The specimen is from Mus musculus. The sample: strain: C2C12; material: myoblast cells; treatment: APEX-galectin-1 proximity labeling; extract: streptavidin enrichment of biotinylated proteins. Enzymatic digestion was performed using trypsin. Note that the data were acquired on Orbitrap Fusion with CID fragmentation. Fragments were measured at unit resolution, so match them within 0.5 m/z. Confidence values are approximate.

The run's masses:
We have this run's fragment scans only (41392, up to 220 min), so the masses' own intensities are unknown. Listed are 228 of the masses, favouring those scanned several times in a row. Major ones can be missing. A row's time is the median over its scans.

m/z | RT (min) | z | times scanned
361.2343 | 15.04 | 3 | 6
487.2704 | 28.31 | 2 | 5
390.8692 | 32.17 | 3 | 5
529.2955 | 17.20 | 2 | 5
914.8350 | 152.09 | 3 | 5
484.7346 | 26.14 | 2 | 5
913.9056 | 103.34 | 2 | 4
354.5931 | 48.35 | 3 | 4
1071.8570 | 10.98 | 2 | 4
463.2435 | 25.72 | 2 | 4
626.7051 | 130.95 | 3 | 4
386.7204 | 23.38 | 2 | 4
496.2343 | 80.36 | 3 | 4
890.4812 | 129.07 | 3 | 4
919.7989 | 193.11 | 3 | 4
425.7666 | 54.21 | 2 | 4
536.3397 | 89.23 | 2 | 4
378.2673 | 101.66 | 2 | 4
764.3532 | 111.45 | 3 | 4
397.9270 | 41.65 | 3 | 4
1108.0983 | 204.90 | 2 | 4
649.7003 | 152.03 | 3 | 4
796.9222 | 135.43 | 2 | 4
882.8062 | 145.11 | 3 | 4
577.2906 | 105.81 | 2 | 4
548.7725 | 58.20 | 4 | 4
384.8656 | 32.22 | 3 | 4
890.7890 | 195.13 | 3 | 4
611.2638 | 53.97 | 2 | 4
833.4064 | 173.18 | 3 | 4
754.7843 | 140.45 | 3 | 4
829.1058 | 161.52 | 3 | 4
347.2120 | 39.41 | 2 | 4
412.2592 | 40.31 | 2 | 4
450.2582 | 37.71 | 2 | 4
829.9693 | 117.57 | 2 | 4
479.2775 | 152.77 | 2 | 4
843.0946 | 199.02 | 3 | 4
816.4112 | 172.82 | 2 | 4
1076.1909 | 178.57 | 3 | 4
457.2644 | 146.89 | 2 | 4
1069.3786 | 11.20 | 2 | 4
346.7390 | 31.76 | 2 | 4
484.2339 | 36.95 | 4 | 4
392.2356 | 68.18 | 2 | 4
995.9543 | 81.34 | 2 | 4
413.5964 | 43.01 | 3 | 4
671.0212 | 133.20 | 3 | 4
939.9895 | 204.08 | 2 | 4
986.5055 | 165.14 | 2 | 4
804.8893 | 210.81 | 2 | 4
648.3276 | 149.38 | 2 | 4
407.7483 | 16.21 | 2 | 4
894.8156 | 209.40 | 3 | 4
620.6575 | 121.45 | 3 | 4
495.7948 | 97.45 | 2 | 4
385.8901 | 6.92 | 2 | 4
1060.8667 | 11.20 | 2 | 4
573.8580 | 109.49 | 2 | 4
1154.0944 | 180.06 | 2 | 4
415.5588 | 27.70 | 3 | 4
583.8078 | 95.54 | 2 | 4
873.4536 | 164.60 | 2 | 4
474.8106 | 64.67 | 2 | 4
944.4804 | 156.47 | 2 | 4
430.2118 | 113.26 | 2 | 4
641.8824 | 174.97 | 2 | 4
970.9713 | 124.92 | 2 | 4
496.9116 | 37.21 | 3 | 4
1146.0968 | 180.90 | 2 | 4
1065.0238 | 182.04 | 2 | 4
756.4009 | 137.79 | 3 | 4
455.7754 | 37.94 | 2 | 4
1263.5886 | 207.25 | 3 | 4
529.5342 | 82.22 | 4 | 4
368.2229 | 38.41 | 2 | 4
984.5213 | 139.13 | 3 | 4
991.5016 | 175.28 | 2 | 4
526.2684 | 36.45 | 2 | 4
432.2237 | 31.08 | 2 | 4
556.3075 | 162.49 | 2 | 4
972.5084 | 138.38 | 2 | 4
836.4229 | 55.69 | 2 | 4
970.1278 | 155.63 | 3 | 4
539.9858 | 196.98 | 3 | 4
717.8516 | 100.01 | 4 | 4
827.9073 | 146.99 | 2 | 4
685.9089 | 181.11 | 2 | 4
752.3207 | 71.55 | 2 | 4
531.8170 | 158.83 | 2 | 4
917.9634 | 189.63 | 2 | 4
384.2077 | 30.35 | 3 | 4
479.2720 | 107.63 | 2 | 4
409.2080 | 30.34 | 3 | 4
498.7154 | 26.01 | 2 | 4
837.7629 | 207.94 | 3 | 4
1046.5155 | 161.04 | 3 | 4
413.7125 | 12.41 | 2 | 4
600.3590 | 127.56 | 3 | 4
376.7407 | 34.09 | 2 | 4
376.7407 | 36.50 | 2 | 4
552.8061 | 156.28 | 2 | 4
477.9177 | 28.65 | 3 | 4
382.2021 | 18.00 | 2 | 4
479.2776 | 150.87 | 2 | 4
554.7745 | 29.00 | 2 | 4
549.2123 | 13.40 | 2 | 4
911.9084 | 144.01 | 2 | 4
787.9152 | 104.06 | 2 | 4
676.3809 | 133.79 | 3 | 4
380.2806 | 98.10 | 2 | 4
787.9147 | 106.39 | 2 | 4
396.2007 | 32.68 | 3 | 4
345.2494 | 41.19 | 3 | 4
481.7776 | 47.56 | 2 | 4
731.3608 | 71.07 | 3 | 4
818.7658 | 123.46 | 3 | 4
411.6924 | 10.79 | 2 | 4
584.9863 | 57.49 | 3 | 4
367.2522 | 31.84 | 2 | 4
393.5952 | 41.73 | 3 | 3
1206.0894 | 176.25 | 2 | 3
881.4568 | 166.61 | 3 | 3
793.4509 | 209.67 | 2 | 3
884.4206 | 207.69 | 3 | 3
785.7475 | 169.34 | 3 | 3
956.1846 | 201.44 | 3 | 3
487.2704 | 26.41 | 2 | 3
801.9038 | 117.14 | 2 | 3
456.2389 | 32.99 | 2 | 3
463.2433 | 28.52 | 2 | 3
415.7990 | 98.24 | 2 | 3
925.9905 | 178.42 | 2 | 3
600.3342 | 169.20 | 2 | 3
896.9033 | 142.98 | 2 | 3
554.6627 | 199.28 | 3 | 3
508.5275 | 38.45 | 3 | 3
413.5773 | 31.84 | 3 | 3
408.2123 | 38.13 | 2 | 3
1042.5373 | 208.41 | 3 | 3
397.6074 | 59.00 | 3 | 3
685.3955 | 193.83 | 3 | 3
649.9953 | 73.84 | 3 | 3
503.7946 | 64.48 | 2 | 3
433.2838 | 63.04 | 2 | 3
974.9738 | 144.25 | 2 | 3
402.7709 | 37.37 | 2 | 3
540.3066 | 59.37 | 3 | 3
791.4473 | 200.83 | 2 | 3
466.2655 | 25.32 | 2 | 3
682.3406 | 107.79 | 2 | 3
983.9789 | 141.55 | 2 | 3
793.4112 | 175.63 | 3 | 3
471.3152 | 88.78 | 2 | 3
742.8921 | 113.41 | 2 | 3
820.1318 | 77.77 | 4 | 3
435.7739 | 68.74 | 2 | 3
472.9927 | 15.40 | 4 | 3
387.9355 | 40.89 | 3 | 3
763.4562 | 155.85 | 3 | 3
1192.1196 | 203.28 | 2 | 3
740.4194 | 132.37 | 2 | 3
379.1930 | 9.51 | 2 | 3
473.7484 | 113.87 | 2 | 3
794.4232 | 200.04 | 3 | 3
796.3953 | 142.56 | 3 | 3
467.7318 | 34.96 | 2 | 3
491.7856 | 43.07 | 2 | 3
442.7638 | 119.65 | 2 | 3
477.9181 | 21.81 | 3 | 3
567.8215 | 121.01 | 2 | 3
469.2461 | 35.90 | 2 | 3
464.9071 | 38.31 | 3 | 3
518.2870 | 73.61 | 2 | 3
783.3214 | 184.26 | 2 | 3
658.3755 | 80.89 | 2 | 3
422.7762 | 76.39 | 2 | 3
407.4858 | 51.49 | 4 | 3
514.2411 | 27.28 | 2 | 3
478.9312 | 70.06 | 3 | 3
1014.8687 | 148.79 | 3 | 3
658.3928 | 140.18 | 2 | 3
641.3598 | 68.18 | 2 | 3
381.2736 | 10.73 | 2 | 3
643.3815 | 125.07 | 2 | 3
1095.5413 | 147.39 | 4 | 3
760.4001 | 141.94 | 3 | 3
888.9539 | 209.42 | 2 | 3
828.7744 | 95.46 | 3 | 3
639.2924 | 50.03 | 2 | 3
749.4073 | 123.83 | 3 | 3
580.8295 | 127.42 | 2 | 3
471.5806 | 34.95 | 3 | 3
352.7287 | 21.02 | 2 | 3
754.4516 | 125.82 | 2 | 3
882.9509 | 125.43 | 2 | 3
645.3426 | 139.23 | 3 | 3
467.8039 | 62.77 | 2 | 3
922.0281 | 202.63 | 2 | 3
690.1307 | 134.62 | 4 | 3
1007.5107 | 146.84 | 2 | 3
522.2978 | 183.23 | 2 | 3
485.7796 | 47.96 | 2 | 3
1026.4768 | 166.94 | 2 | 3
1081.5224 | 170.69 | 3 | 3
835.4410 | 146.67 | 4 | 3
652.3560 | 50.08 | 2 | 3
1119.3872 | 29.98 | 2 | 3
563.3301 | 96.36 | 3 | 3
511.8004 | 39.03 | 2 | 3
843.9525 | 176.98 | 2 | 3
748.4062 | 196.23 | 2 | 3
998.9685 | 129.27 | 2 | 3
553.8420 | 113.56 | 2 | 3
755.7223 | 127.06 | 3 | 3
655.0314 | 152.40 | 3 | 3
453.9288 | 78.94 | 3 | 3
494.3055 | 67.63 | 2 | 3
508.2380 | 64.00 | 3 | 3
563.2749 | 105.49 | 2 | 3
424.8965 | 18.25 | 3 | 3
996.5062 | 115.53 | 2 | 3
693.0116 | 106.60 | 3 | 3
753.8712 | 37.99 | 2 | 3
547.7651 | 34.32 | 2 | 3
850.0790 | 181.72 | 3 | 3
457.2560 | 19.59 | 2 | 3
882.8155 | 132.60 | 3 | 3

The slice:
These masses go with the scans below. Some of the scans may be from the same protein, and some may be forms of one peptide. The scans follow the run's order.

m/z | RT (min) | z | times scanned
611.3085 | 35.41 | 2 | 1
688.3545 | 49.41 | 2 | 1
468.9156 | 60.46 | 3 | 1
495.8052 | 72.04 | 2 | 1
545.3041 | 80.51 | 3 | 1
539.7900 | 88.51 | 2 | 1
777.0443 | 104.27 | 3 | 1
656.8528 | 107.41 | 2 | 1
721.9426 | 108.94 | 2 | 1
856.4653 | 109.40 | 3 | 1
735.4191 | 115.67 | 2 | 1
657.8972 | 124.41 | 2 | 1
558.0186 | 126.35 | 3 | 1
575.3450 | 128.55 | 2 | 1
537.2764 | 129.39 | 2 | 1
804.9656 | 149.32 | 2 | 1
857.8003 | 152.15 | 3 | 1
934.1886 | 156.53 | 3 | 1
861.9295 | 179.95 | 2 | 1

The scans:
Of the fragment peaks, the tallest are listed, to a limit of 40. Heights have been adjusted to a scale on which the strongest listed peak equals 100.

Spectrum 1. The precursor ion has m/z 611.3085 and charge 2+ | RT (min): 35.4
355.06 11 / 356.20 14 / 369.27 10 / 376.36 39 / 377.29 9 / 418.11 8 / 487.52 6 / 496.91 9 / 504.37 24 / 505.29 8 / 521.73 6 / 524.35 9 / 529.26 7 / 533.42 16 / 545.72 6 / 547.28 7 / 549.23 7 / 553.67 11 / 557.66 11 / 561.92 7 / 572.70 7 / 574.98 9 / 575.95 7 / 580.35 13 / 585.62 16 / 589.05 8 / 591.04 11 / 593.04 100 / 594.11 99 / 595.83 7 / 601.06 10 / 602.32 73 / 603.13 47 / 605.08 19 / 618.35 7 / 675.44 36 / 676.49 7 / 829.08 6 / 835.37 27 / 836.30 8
Matched peaks:
376.36 → y1
504.37 → y2
618.35 → y3
675.44 → y4
835.37 → y5
533.42 → y7^2
561.92 → y8^2
547.28 → b5
369.27 → b4-H2O
529.26 → b5-H2O
602.32 → precursor-H2O^2
377.29 → y1+i
505.29 → y2+i
676.49 → y4+i
836.30 → y5+i
Hits:
- VGTEC[+57.0215]GNQK[+229.1629], very strong
From: Filamin-A (Flna, Q8BTM8)

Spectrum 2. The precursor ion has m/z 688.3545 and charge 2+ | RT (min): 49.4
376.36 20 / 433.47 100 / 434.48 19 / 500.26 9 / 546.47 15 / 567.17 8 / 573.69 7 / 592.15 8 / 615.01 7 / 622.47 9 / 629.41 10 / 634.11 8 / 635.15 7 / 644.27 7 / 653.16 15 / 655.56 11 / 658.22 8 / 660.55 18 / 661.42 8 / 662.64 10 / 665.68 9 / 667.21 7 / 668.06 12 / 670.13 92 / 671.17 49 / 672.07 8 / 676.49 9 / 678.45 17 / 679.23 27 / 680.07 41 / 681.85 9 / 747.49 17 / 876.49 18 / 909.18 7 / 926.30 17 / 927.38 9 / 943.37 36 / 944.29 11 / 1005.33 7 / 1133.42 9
Matched peaks:
376.36 → y1
433.47 → y2
546.47 → y3
660.55 → y4
747.49 → y5
876.49 → y6
500.26 → b4
629.41 → b5
943.37 → b8
679.23 → precursor-H2O^2
434.48 → y2+i
661.42 → y4+i
944.29 → b8+i
Hits:
- NQQEESNIGK[+229.1629], very strong
From: Atrial natriuretic peptide receptor 3 (Npr3, P70180)

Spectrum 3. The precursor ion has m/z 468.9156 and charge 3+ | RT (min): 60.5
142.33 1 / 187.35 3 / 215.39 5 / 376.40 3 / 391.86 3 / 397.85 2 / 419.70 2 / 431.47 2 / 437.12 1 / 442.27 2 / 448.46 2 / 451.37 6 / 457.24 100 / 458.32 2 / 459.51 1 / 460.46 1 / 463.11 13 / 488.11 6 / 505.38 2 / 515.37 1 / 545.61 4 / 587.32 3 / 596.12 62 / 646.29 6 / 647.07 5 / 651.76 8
Matched peaks:
376.40 → y1
505.38 → y2
488.11 → y6^2
545.61 → y7^2
596.12 → y8^2
215.39 → b2
187.35 → a2
463.11 → precursor-H2O^3
Hits:
- LTTDFHNAEK[+229.1629], very strong
From: Transferrin receptor protein 1 (Tfrc, Q62351)

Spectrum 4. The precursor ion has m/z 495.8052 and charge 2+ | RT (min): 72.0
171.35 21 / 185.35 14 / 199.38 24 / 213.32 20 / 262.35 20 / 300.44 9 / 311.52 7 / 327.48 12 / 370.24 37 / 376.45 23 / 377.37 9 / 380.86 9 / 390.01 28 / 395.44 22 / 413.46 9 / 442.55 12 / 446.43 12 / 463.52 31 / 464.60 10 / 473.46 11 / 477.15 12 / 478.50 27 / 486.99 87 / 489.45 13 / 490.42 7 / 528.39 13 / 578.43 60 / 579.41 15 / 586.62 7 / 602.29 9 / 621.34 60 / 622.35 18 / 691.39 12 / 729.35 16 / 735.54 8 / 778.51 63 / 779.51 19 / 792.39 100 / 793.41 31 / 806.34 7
Matched peaks:
376.45 → y1
463.52 → y2
578.43 → y3
691.39 → y4
778.51 → y5
390.01 → y5^2
213.32 → b2
300.44 → b3
413.46 → b4
528.39 → b5
446.43 → y2-NH3
395.44 → b4-H2O
185.35 → a2
486.99 → precursor-H2O^2
464.60 → y2+i
579.41 → y3+i
779.51 → y5+i
Hits:
- LVSIDSK[+229.1629], strong
From: Filamin-A (Flna, Q8BTM8) (or a close relative)

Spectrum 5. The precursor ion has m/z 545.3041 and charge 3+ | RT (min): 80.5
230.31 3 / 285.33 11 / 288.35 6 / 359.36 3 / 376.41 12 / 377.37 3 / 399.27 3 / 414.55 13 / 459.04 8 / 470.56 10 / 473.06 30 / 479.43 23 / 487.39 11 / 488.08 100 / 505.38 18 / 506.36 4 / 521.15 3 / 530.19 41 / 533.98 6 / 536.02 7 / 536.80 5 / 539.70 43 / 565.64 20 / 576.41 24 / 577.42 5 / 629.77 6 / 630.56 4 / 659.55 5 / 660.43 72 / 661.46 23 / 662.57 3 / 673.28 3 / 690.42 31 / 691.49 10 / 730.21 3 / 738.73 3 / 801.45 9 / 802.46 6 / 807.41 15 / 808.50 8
Against scan 3, the neutral mass is about 229.17 Da heavier. Recurring here: scan 3's y1, y2 and y6^2.
Matched peaks:
376.41 → y1
505.38 → y2
576.41 → y3
690.42 → y4
414.55 → y5^2
488.08 → y6^2
660.43 → b4
807.41 → b5
473.06 → b6^2
530.19 → b7^2
565.64 → b8^2
629.77 → b9^2
359.36 → y1-NH3
487.39 → y2-H2O
539.70 → precursor-H2O^3
377.37 → y1+i
506.36 → y2+i
577.42 → y3+i
661.46 → b4+i
691.49 → y4+i
808.50 → b5+i
Hits:
- [+229.1629]-LTTDFHNAEK[+229.1629], very strong
From: Transferrin receptor protein 1 (Tfrc, Q62351)

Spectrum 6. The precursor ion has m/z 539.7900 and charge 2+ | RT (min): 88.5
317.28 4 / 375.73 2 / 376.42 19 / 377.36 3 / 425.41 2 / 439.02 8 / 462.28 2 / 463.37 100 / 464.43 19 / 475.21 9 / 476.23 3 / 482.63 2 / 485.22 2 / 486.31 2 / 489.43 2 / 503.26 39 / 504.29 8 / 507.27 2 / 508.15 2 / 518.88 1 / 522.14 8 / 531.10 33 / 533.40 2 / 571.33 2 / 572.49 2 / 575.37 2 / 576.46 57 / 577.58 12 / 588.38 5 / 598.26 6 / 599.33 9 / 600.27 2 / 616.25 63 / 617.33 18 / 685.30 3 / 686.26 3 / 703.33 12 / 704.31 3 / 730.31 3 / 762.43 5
Matched peaks:
376.42 → y1
463.37 → y2
576.46 → y3
762.43 → y4
439.02 → y5^2
317.28 → b3
503.26 → b4
616.25 → b5
703.33 → b6
598.26 → b5-H2O
599.33 → b5-NH3
685.30 → b6-H2O
475.21 → a4
588.38 → a5
531.10 → precursor-H2O^2
377.36 → y1+i
464.43 → y2+i
504.29 → b4+i
577.58 → y3+i
600.27 → b5-NH3+i
617.33 → b5+i
704.31 → b6+i
Hits:
- DSNWISK[+229.1629], very strong
From: Transferrin receptor protein 1 (Tfrc, Q62351)

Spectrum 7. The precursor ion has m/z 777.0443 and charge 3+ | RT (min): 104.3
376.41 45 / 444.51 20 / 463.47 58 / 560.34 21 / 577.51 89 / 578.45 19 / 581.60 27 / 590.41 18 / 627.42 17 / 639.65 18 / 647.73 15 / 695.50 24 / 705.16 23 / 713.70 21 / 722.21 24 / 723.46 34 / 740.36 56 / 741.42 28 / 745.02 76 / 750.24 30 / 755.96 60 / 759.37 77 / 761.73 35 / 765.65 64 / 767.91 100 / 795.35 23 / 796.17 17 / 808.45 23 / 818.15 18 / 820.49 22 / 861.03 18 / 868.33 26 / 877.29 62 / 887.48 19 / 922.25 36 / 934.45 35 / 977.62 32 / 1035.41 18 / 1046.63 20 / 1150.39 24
Matched peaks:
376.41 → y1
463.47 → y2
577.51 → y3
740.36 → y4
887.48 → y5
444.51 → y5^2
590.41 → y7^2
647.73 → y8^2
761.73 → y10^2
818.15 → y11^2
695.50 → b6
808.45 → b7
722.21 → b12^2
795.35 → b13^2
877.29 → b14^2
977.62 → b16^2
560.34 → y3-NH3
578.45 → y3+i
741.42 → y4+i
Hits:
- LTHDVELNLDYEM[+15.9949]YNSK[+229.1629], very strong
From: Transferrin receptor protein 1 (Tfrc, Q62351)

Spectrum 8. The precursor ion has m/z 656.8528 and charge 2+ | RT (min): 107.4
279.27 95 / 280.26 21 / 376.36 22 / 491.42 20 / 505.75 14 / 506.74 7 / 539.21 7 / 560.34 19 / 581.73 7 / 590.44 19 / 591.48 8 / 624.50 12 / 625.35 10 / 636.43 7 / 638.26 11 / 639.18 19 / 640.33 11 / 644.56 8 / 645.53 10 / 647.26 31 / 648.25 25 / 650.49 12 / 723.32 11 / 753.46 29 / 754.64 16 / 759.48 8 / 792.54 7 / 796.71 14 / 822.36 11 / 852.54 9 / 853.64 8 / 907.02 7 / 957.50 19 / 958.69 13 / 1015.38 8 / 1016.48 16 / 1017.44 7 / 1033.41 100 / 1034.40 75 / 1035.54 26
Matched peaks:
376.36 → y1
491.42 → y2
590.44 → y3
753.46 → y4
852.54 → y5
560.34 → b5
723.32 → b6
822.36 → b7
591.48 → y3+i
754.64 → y4+i
Hits:
- SPFEVYVDK[+229.1629], very strong
From: Filamin-A (Flna, Q8BTM8)

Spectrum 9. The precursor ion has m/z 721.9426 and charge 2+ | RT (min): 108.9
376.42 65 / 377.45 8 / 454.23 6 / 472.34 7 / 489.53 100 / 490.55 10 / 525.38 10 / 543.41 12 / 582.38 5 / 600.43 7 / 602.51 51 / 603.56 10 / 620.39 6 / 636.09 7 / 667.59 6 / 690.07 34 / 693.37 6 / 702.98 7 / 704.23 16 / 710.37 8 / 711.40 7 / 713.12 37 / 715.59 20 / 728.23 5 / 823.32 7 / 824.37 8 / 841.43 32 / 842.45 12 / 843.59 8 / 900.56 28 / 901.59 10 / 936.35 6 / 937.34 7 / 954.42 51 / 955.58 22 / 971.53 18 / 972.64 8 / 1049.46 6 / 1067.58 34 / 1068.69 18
Matched peaks:
376.42 → y1
489.53 → y2
602.51 → y3
715.59 → y4
900.56 → y6
971.53 → y7
636.09 → y10^2
543.41 → b6
728.23 → b8
841.43 → b9
954.42 → b10
1067.58 → b11
454.23 → b5-H2O
525.38 → b6-H2O
582.38 → b7-H2O
710.37 → b8-H2O
823.32 → b9-H2O
824.37 → b9-NH3
1049.46 → b11-H2O
713.12 → precursor-H2O^2
377.45 → y1+i
490.55 → y2+i
603.56 → y3+i
842.45 → b9+i
901.59 → y6+i
955.58 → b10+i
972.64 → y7+i
1068.69 → b11+i
Hits:
- TAAEVAGQLIIK[+229.1629], very strong
From: Transferrin receptor protein 1 (Tfrc, Q62351)

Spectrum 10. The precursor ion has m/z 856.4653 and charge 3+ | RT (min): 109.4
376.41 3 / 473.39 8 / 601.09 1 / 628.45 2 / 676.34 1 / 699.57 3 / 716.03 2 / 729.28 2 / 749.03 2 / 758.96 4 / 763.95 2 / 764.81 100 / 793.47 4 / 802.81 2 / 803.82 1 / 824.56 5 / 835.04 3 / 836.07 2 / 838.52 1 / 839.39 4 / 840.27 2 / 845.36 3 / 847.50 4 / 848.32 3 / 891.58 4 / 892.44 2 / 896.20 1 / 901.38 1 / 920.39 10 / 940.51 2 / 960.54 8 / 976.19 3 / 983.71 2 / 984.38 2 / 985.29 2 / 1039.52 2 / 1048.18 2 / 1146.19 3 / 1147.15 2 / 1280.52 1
Matched peaks:
376.41 → y1
793.47 → y13^2
891.58 → y15^2
920.39 → y16^2
984.38 → y17^2
1146.19 → y20^2
473.39 → y2 or b4
764.81 → y20^3 or y12^2
Hits:
- YIPVQQGPVGVNVTYGGDHIPK[+229.1629], strong
From: Filamin-A (Flna, Q8BTM8)

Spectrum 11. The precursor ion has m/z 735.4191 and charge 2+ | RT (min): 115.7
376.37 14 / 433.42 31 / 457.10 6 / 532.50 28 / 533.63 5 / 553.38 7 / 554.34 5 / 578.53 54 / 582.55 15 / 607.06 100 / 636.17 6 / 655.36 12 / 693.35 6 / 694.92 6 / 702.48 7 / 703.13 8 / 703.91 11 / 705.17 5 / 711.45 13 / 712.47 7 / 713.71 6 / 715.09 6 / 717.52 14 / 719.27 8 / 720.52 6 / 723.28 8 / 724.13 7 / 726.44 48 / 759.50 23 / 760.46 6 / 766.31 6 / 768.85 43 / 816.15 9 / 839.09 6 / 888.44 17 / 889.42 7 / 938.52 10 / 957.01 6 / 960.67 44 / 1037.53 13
Matched peaks:
376.37 → y1
433.42 → y2
532.50 → y3
702.48 → y5
759.50 → y6
888.44 → y7
578.53 → y10^2
607.06 → y11^2
582.55 → b6
711.45 → b7
938.52 → b10
1037.53 → b11
693.35 → b7-H2O
726.44 → precursor-H2O^2
533.63 → y3+i
712.47 → b7+i
760.46 → y6+i
889.42 → y7+i
Hits:
- AWGPGLEGGIVGK[+229.1629], very strong
From: Filamin-A (Flna, Q8BTM8)

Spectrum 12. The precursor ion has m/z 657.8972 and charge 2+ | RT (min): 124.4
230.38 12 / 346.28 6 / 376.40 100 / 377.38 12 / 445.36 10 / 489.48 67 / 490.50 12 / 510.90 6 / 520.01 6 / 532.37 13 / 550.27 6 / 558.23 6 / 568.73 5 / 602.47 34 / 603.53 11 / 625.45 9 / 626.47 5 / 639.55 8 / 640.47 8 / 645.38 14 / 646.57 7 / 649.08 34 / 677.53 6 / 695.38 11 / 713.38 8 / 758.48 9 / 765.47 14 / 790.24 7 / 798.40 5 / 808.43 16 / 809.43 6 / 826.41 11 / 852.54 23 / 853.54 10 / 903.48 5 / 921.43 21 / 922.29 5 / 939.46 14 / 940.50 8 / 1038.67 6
Matched peaks:
376.40 → y1
489.48 → y2
602.47 → y3
765.47 → y4
852.54 → y5
1038.67 → y7
520.01 → y7^2
550.27 → b5
713.38 → b6
826.41 → b7
939.46 → b8
510.90 → y7-H2O^2
346.28 → b3-H2O
532.37 → b5-H2O
695.38 → b6-H2O
808.43 → b7-H2O
921.43 → b8-H2O
798.40 → a7
649.08 → precursor-H2O^2
377.38 → y1+i
490.50 → y2+i
603.53 → y3+i
853.54 → y5+i
922.29 → b8-H2O+i
940.50 → b8+i
Hits:
- LYSVSYLLK[+229.1629], very strong
From: Filamin-A (Flna, Q8BTM8)

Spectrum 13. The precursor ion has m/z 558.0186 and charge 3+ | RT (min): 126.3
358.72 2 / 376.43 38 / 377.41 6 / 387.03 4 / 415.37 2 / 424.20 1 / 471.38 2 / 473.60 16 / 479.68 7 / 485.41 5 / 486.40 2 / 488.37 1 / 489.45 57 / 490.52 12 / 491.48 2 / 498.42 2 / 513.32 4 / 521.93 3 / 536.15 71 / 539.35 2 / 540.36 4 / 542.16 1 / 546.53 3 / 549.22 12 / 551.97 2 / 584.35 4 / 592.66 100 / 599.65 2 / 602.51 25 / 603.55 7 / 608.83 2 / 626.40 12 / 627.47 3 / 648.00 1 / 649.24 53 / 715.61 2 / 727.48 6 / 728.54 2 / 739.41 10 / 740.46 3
Matched peaks:
376.43 → y1
489.45 → y2
473.60 → b3
387.03 → b6^2
592.66 → b10^2
649.24 → b11^2
536.15 → y8^2 or b9^2
602.51 → b4 or y3
377.41 → y1+i
490.52 → y2+i
Hits:
- [+229.1629]-TAAEVAGQLIIK[+229.1629], very strong
From: Transferrin receptor protein 1 (Tfrc, Q62351)

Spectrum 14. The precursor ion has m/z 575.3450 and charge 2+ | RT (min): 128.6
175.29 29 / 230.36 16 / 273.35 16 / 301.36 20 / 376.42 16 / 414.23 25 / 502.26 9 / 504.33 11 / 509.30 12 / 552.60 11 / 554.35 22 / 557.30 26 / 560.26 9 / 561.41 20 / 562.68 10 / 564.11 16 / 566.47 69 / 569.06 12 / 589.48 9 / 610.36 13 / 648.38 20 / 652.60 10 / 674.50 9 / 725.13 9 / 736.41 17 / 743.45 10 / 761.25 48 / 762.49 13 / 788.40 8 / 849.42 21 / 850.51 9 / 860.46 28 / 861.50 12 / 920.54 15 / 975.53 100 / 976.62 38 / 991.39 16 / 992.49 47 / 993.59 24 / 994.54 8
Matched peaks:
502.26 → y4
736.41 → y6
849.42 → y7
414.23 → b2
561.41 → b3
648.38 → b4
761.25 → b5
860.46 → b6
975.53 → b7
743.45 → b5-H2O
566.47 → precursor-H2O^2
850.51 → y7+i
861.50 → b6+i
976.62 → b7+i
Hits:
- [+229.1629]-ALFSLVDR, very strong
From: Atrial natriuretic peptide receptor 3 (Npr3, P70180)

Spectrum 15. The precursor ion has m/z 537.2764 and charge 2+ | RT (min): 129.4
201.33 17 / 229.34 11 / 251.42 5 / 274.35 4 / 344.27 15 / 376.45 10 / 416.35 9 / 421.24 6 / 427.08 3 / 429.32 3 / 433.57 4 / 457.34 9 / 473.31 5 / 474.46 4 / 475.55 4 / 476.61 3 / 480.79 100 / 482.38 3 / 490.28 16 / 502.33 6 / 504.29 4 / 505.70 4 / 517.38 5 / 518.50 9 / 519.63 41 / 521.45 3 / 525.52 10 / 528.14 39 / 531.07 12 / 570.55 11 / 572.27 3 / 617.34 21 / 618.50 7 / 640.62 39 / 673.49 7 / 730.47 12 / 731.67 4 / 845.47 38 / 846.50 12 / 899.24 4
Matched peaks:
274.35 → y2
502.33 → y4
617.34 → y5
730.47 → y6
845.47 → y7
344.27 → b3
457.34 → b4
572.27 → b5
429.32 → a4
528.14 → precursor-H2O^2
618.50 → y5+i
846.50 → y7+i
Hits:
- DLDLDDIVR, very strong
From: Atrial natriuretic peptide receptor 3 (Npr3, P70180)

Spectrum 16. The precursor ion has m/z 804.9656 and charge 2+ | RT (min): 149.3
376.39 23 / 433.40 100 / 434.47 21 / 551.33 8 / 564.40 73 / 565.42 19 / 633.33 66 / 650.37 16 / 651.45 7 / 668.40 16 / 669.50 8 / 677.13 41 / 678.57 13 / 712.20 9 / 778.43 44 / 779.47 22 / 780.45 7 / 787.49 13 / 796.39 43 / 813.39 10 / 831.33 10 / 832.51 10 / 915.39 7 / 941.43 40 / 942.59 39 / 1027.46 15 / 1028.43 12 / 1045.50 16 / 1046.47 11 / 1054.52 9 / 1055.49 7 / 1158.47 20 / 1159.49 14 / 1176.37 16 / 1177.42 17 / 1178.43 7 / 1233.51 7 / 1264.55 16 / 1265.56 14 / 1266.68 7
Matched peaks:
376.39 → y1
433.40 → y2
564.40 → y3
677.13 → y4
778.43 → y5
941.43 → y6
1054.52 → y7
1264.55 → y9
633.33 → y9^2
712.20 → y11^2
668.40 → b7
831.33 → b8
1045.50 → b10
1176.37 → b11
1233.51 → b12
650.37 → b7-H2O
813.39 → b8-H2O
915.39 → b9-NH3
1027.46 → b10-H2O
1158.47 → b11-H2O
796.39 → precursor-H2O^2
434.47 → y2+i
565.42 → y3+i
651.45 → b7-H2O+i
669.50 → b7+i
779.47 → y5+i
1028.43 → b10-H2O+i
1046.47 → b10+i
1055.49 → y7+i
1159.49 → b11-H2O+i
1265.56 → y9+i
Hits:
- VSASPLLYTLMGK[+229.1629], very strong
From: Transferrin receptor protein 1 (Tfrc, Q62351)

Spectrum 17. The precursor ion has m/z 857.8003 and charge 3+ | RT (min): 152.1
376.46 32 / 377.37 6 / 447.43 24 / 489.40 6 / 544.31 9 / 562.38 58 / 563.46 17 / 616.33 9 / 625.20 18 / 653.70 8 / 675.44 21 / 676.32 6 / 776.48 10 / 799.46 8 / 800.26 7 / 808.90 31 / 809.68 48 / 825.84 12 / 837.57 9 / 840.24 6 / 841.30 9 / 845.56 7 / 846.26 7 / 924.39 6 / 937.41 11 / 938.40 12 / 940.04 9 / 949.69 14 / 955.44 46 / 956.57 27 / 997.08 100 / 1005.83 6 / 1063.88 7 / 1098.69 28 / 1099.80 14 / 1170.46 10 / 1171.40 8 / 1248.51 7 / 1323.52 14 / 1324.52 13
Matched peaks:
376.46 → y1
447.43 → y2
562.38 → y3
675.44 → y4
776.48 → y5
1248.51 → y9
625.20 → y9^2
808.90 → y13^2
799.46 → b9
955.44 → b11
1323.52 → b15
1005.83 → b21^2
1098.69 → b23^2
544.31 → y3-H2O
938.40 → b11-NH3
940.04 → b20-H2O^2
937.41 → b11-H2O or y16^2
377.37 → y1+i
563.46 → y3+i
676.32 → y4+i
956.57 → b11+i
1324.52 → b15+i
Hits:
- ASGPGLNTTGVPASLPVEFTIDAK[+229.1629], strong
From: Filamin-A (Flna, Q8BTM8)

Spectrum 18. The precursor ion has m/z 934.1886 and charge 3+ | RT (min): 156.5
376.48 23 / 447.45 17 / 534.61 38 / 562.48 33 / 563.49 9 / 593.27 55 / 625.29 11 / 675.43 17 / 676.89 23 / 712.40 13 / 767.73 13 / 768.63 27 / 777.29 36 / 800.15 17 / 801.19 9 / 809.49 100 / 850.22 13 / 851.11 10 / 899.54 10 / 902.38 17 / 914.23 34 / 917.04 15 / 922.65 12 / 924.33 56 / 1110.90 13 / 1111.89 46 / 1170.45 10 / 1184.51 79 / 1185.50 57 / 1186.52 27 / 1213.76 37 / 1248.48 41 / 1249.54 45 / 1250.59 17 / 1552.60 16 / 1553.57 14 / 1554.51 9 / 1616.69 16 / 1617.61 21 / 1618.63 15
Compared with scan 17, this peptide measures about 229.16 Da heavier. Shared peaks include scan 17's y2, y3, y4 and y9. Moved by the same mass: that scan's b11 to 1184.51, b15 to 1552.60.
Matched peaks:
447.45 → y2
562.48 → y3
675.43 → y4
1248.48 → y9
1616.69 → y13
712.40 → b6
1184.51 → b11
676.89 → b13^2
1552.60 → b15
777.29 → b15^2
800.15 → y13-H2O^2
899.54 → a8
563.49 → y3+i
1185.50 → b11+i
1553.57 → b15+i
Hits:
- [+229.1629]-ASGPGLNTTGVPASLPVEFTIDAK[+229.1629], strong
From: Filamin-A (Flna, Q8BTM8)

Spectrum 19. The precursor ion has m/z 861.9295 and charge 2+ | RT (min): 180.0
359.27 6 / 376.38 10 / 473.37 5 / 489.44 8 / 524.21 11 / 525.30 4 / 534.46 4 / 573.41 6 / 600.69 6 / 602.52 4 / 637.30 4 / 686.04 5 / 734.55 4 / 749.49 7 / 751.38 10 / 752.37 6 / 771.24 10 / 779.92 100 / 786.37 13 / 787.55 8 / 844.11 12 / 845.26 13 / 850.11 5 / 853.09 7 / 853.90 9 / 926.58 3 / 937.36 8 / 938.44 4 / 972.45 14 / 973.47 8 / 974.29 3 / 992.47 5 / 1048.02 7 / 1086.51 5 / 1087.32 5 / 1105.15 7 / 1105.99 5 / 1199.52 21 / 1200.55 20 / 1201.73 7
Matched peaks:
524.21 → y4
637.30 → y5
751.38 → y6
937.36 → y7
786.37 → b6
972.45 → b7
1086.51 → b8
1199.52 → b9
473.37 → a3
853.90 → precursor-NH3^2
525.30 → y4+i
787.55 → b6+i
938.44 → y7+i
973.47 → b7+i
1200.55 → b9+i
Hits:
- [+229.1629]-ALSGDIWNIDNEF, moderate
From: Transferrin receptor protein 1 (Tfrc, Q62351), if the peptide is right

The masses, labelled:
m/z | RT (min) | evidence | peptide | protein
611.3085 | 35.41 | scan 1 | VGTEC[+57.0215]GNQK[+229.1629] | Flna
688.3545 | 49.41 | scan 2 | NQQEESNIGK[+229.1629] | Npr3
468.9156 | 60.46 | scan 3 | LTTDFHNAEK[+229.1629] | Tfrc
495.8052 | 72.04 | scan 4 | LVSIDSK[+229.1629] | Flna (or a close relative)
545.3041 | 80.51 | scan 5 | [+229.1629]-LTTDFHNAEK[+229.1629] | Tfrc
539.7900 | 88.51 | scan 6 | DSNWISK[+229.1629] | Tfrc
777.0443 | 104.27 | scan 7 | LTHDVELNLDYEM[+15.9949]YNSK[+229.1629] | Tfrc
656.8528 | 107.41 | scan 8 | SPFEVYVDK[+229.1629] | Flna
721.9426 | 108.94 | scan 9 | TAAEVAGQLIIK[+229.1629] | Tfrc
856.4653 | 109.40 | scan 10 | YIPVQQGPVGVNVTYGGDHIPK[+229.1629] | Flna
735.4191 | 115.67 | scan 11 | AWGPGLEGGIVGK[+229.1629] | Flna
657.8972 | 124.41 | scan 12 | LYSVSYLLK[+229.1629] | Flna
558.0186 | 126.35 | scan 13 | [+229.1629]-TAAEVAGQLIIK[+229.1629] | Tfrc
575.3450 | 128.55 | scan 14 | [+229.1629]-ALFSLVDR | Npr3
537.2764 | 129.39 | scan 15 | DLDLDDIVR | Npr3
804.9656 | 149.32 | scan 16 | VSASPLLYTLMGK[+229.1629] | Tfrc
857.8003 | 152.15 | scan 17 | ASGPGLNTTGVPASLPVEFTIDAK[+229.1629] | Flna
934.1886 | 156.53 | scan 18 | [+229.1629]-ASGPGLNTTGVPASLPVEFTIDAK[+229.1629] | Flna
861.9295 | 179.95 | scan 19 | [+229.1629]-ALSGDIWNIDNEF (uncertain) | Tfrc, if the peptide is right

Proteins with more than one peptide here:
- Scans 1, 4, 8, 10, 11, 12, 17 and 18: 7 peptides of Filamin-A (Flna, Q8BTM8). These scans cover residues 121-127, 368-376, 570-578, 581-593, 937-958, 1550-1573 and 2613-2621 of its 2647 residues. 1 of the peptides could also come from a close relative.
- Scans 2, 14 and 15: 3 peptides of Atrial natriuretic peptide receptor 3 (Npr3, P70180). These scans cover residues 107-114, 236-244 and 511-520 of its 536 residues.
- Scans 3, 5, 6, 7, 9, 13 and 16: 5 peptides of Transferrin receptor protein 1 (Tfrc, Q62351). These scans cover residues 499-511, 528-534, 592-620 and 659-668 of its 763 residues. Scan 19 may belong here too.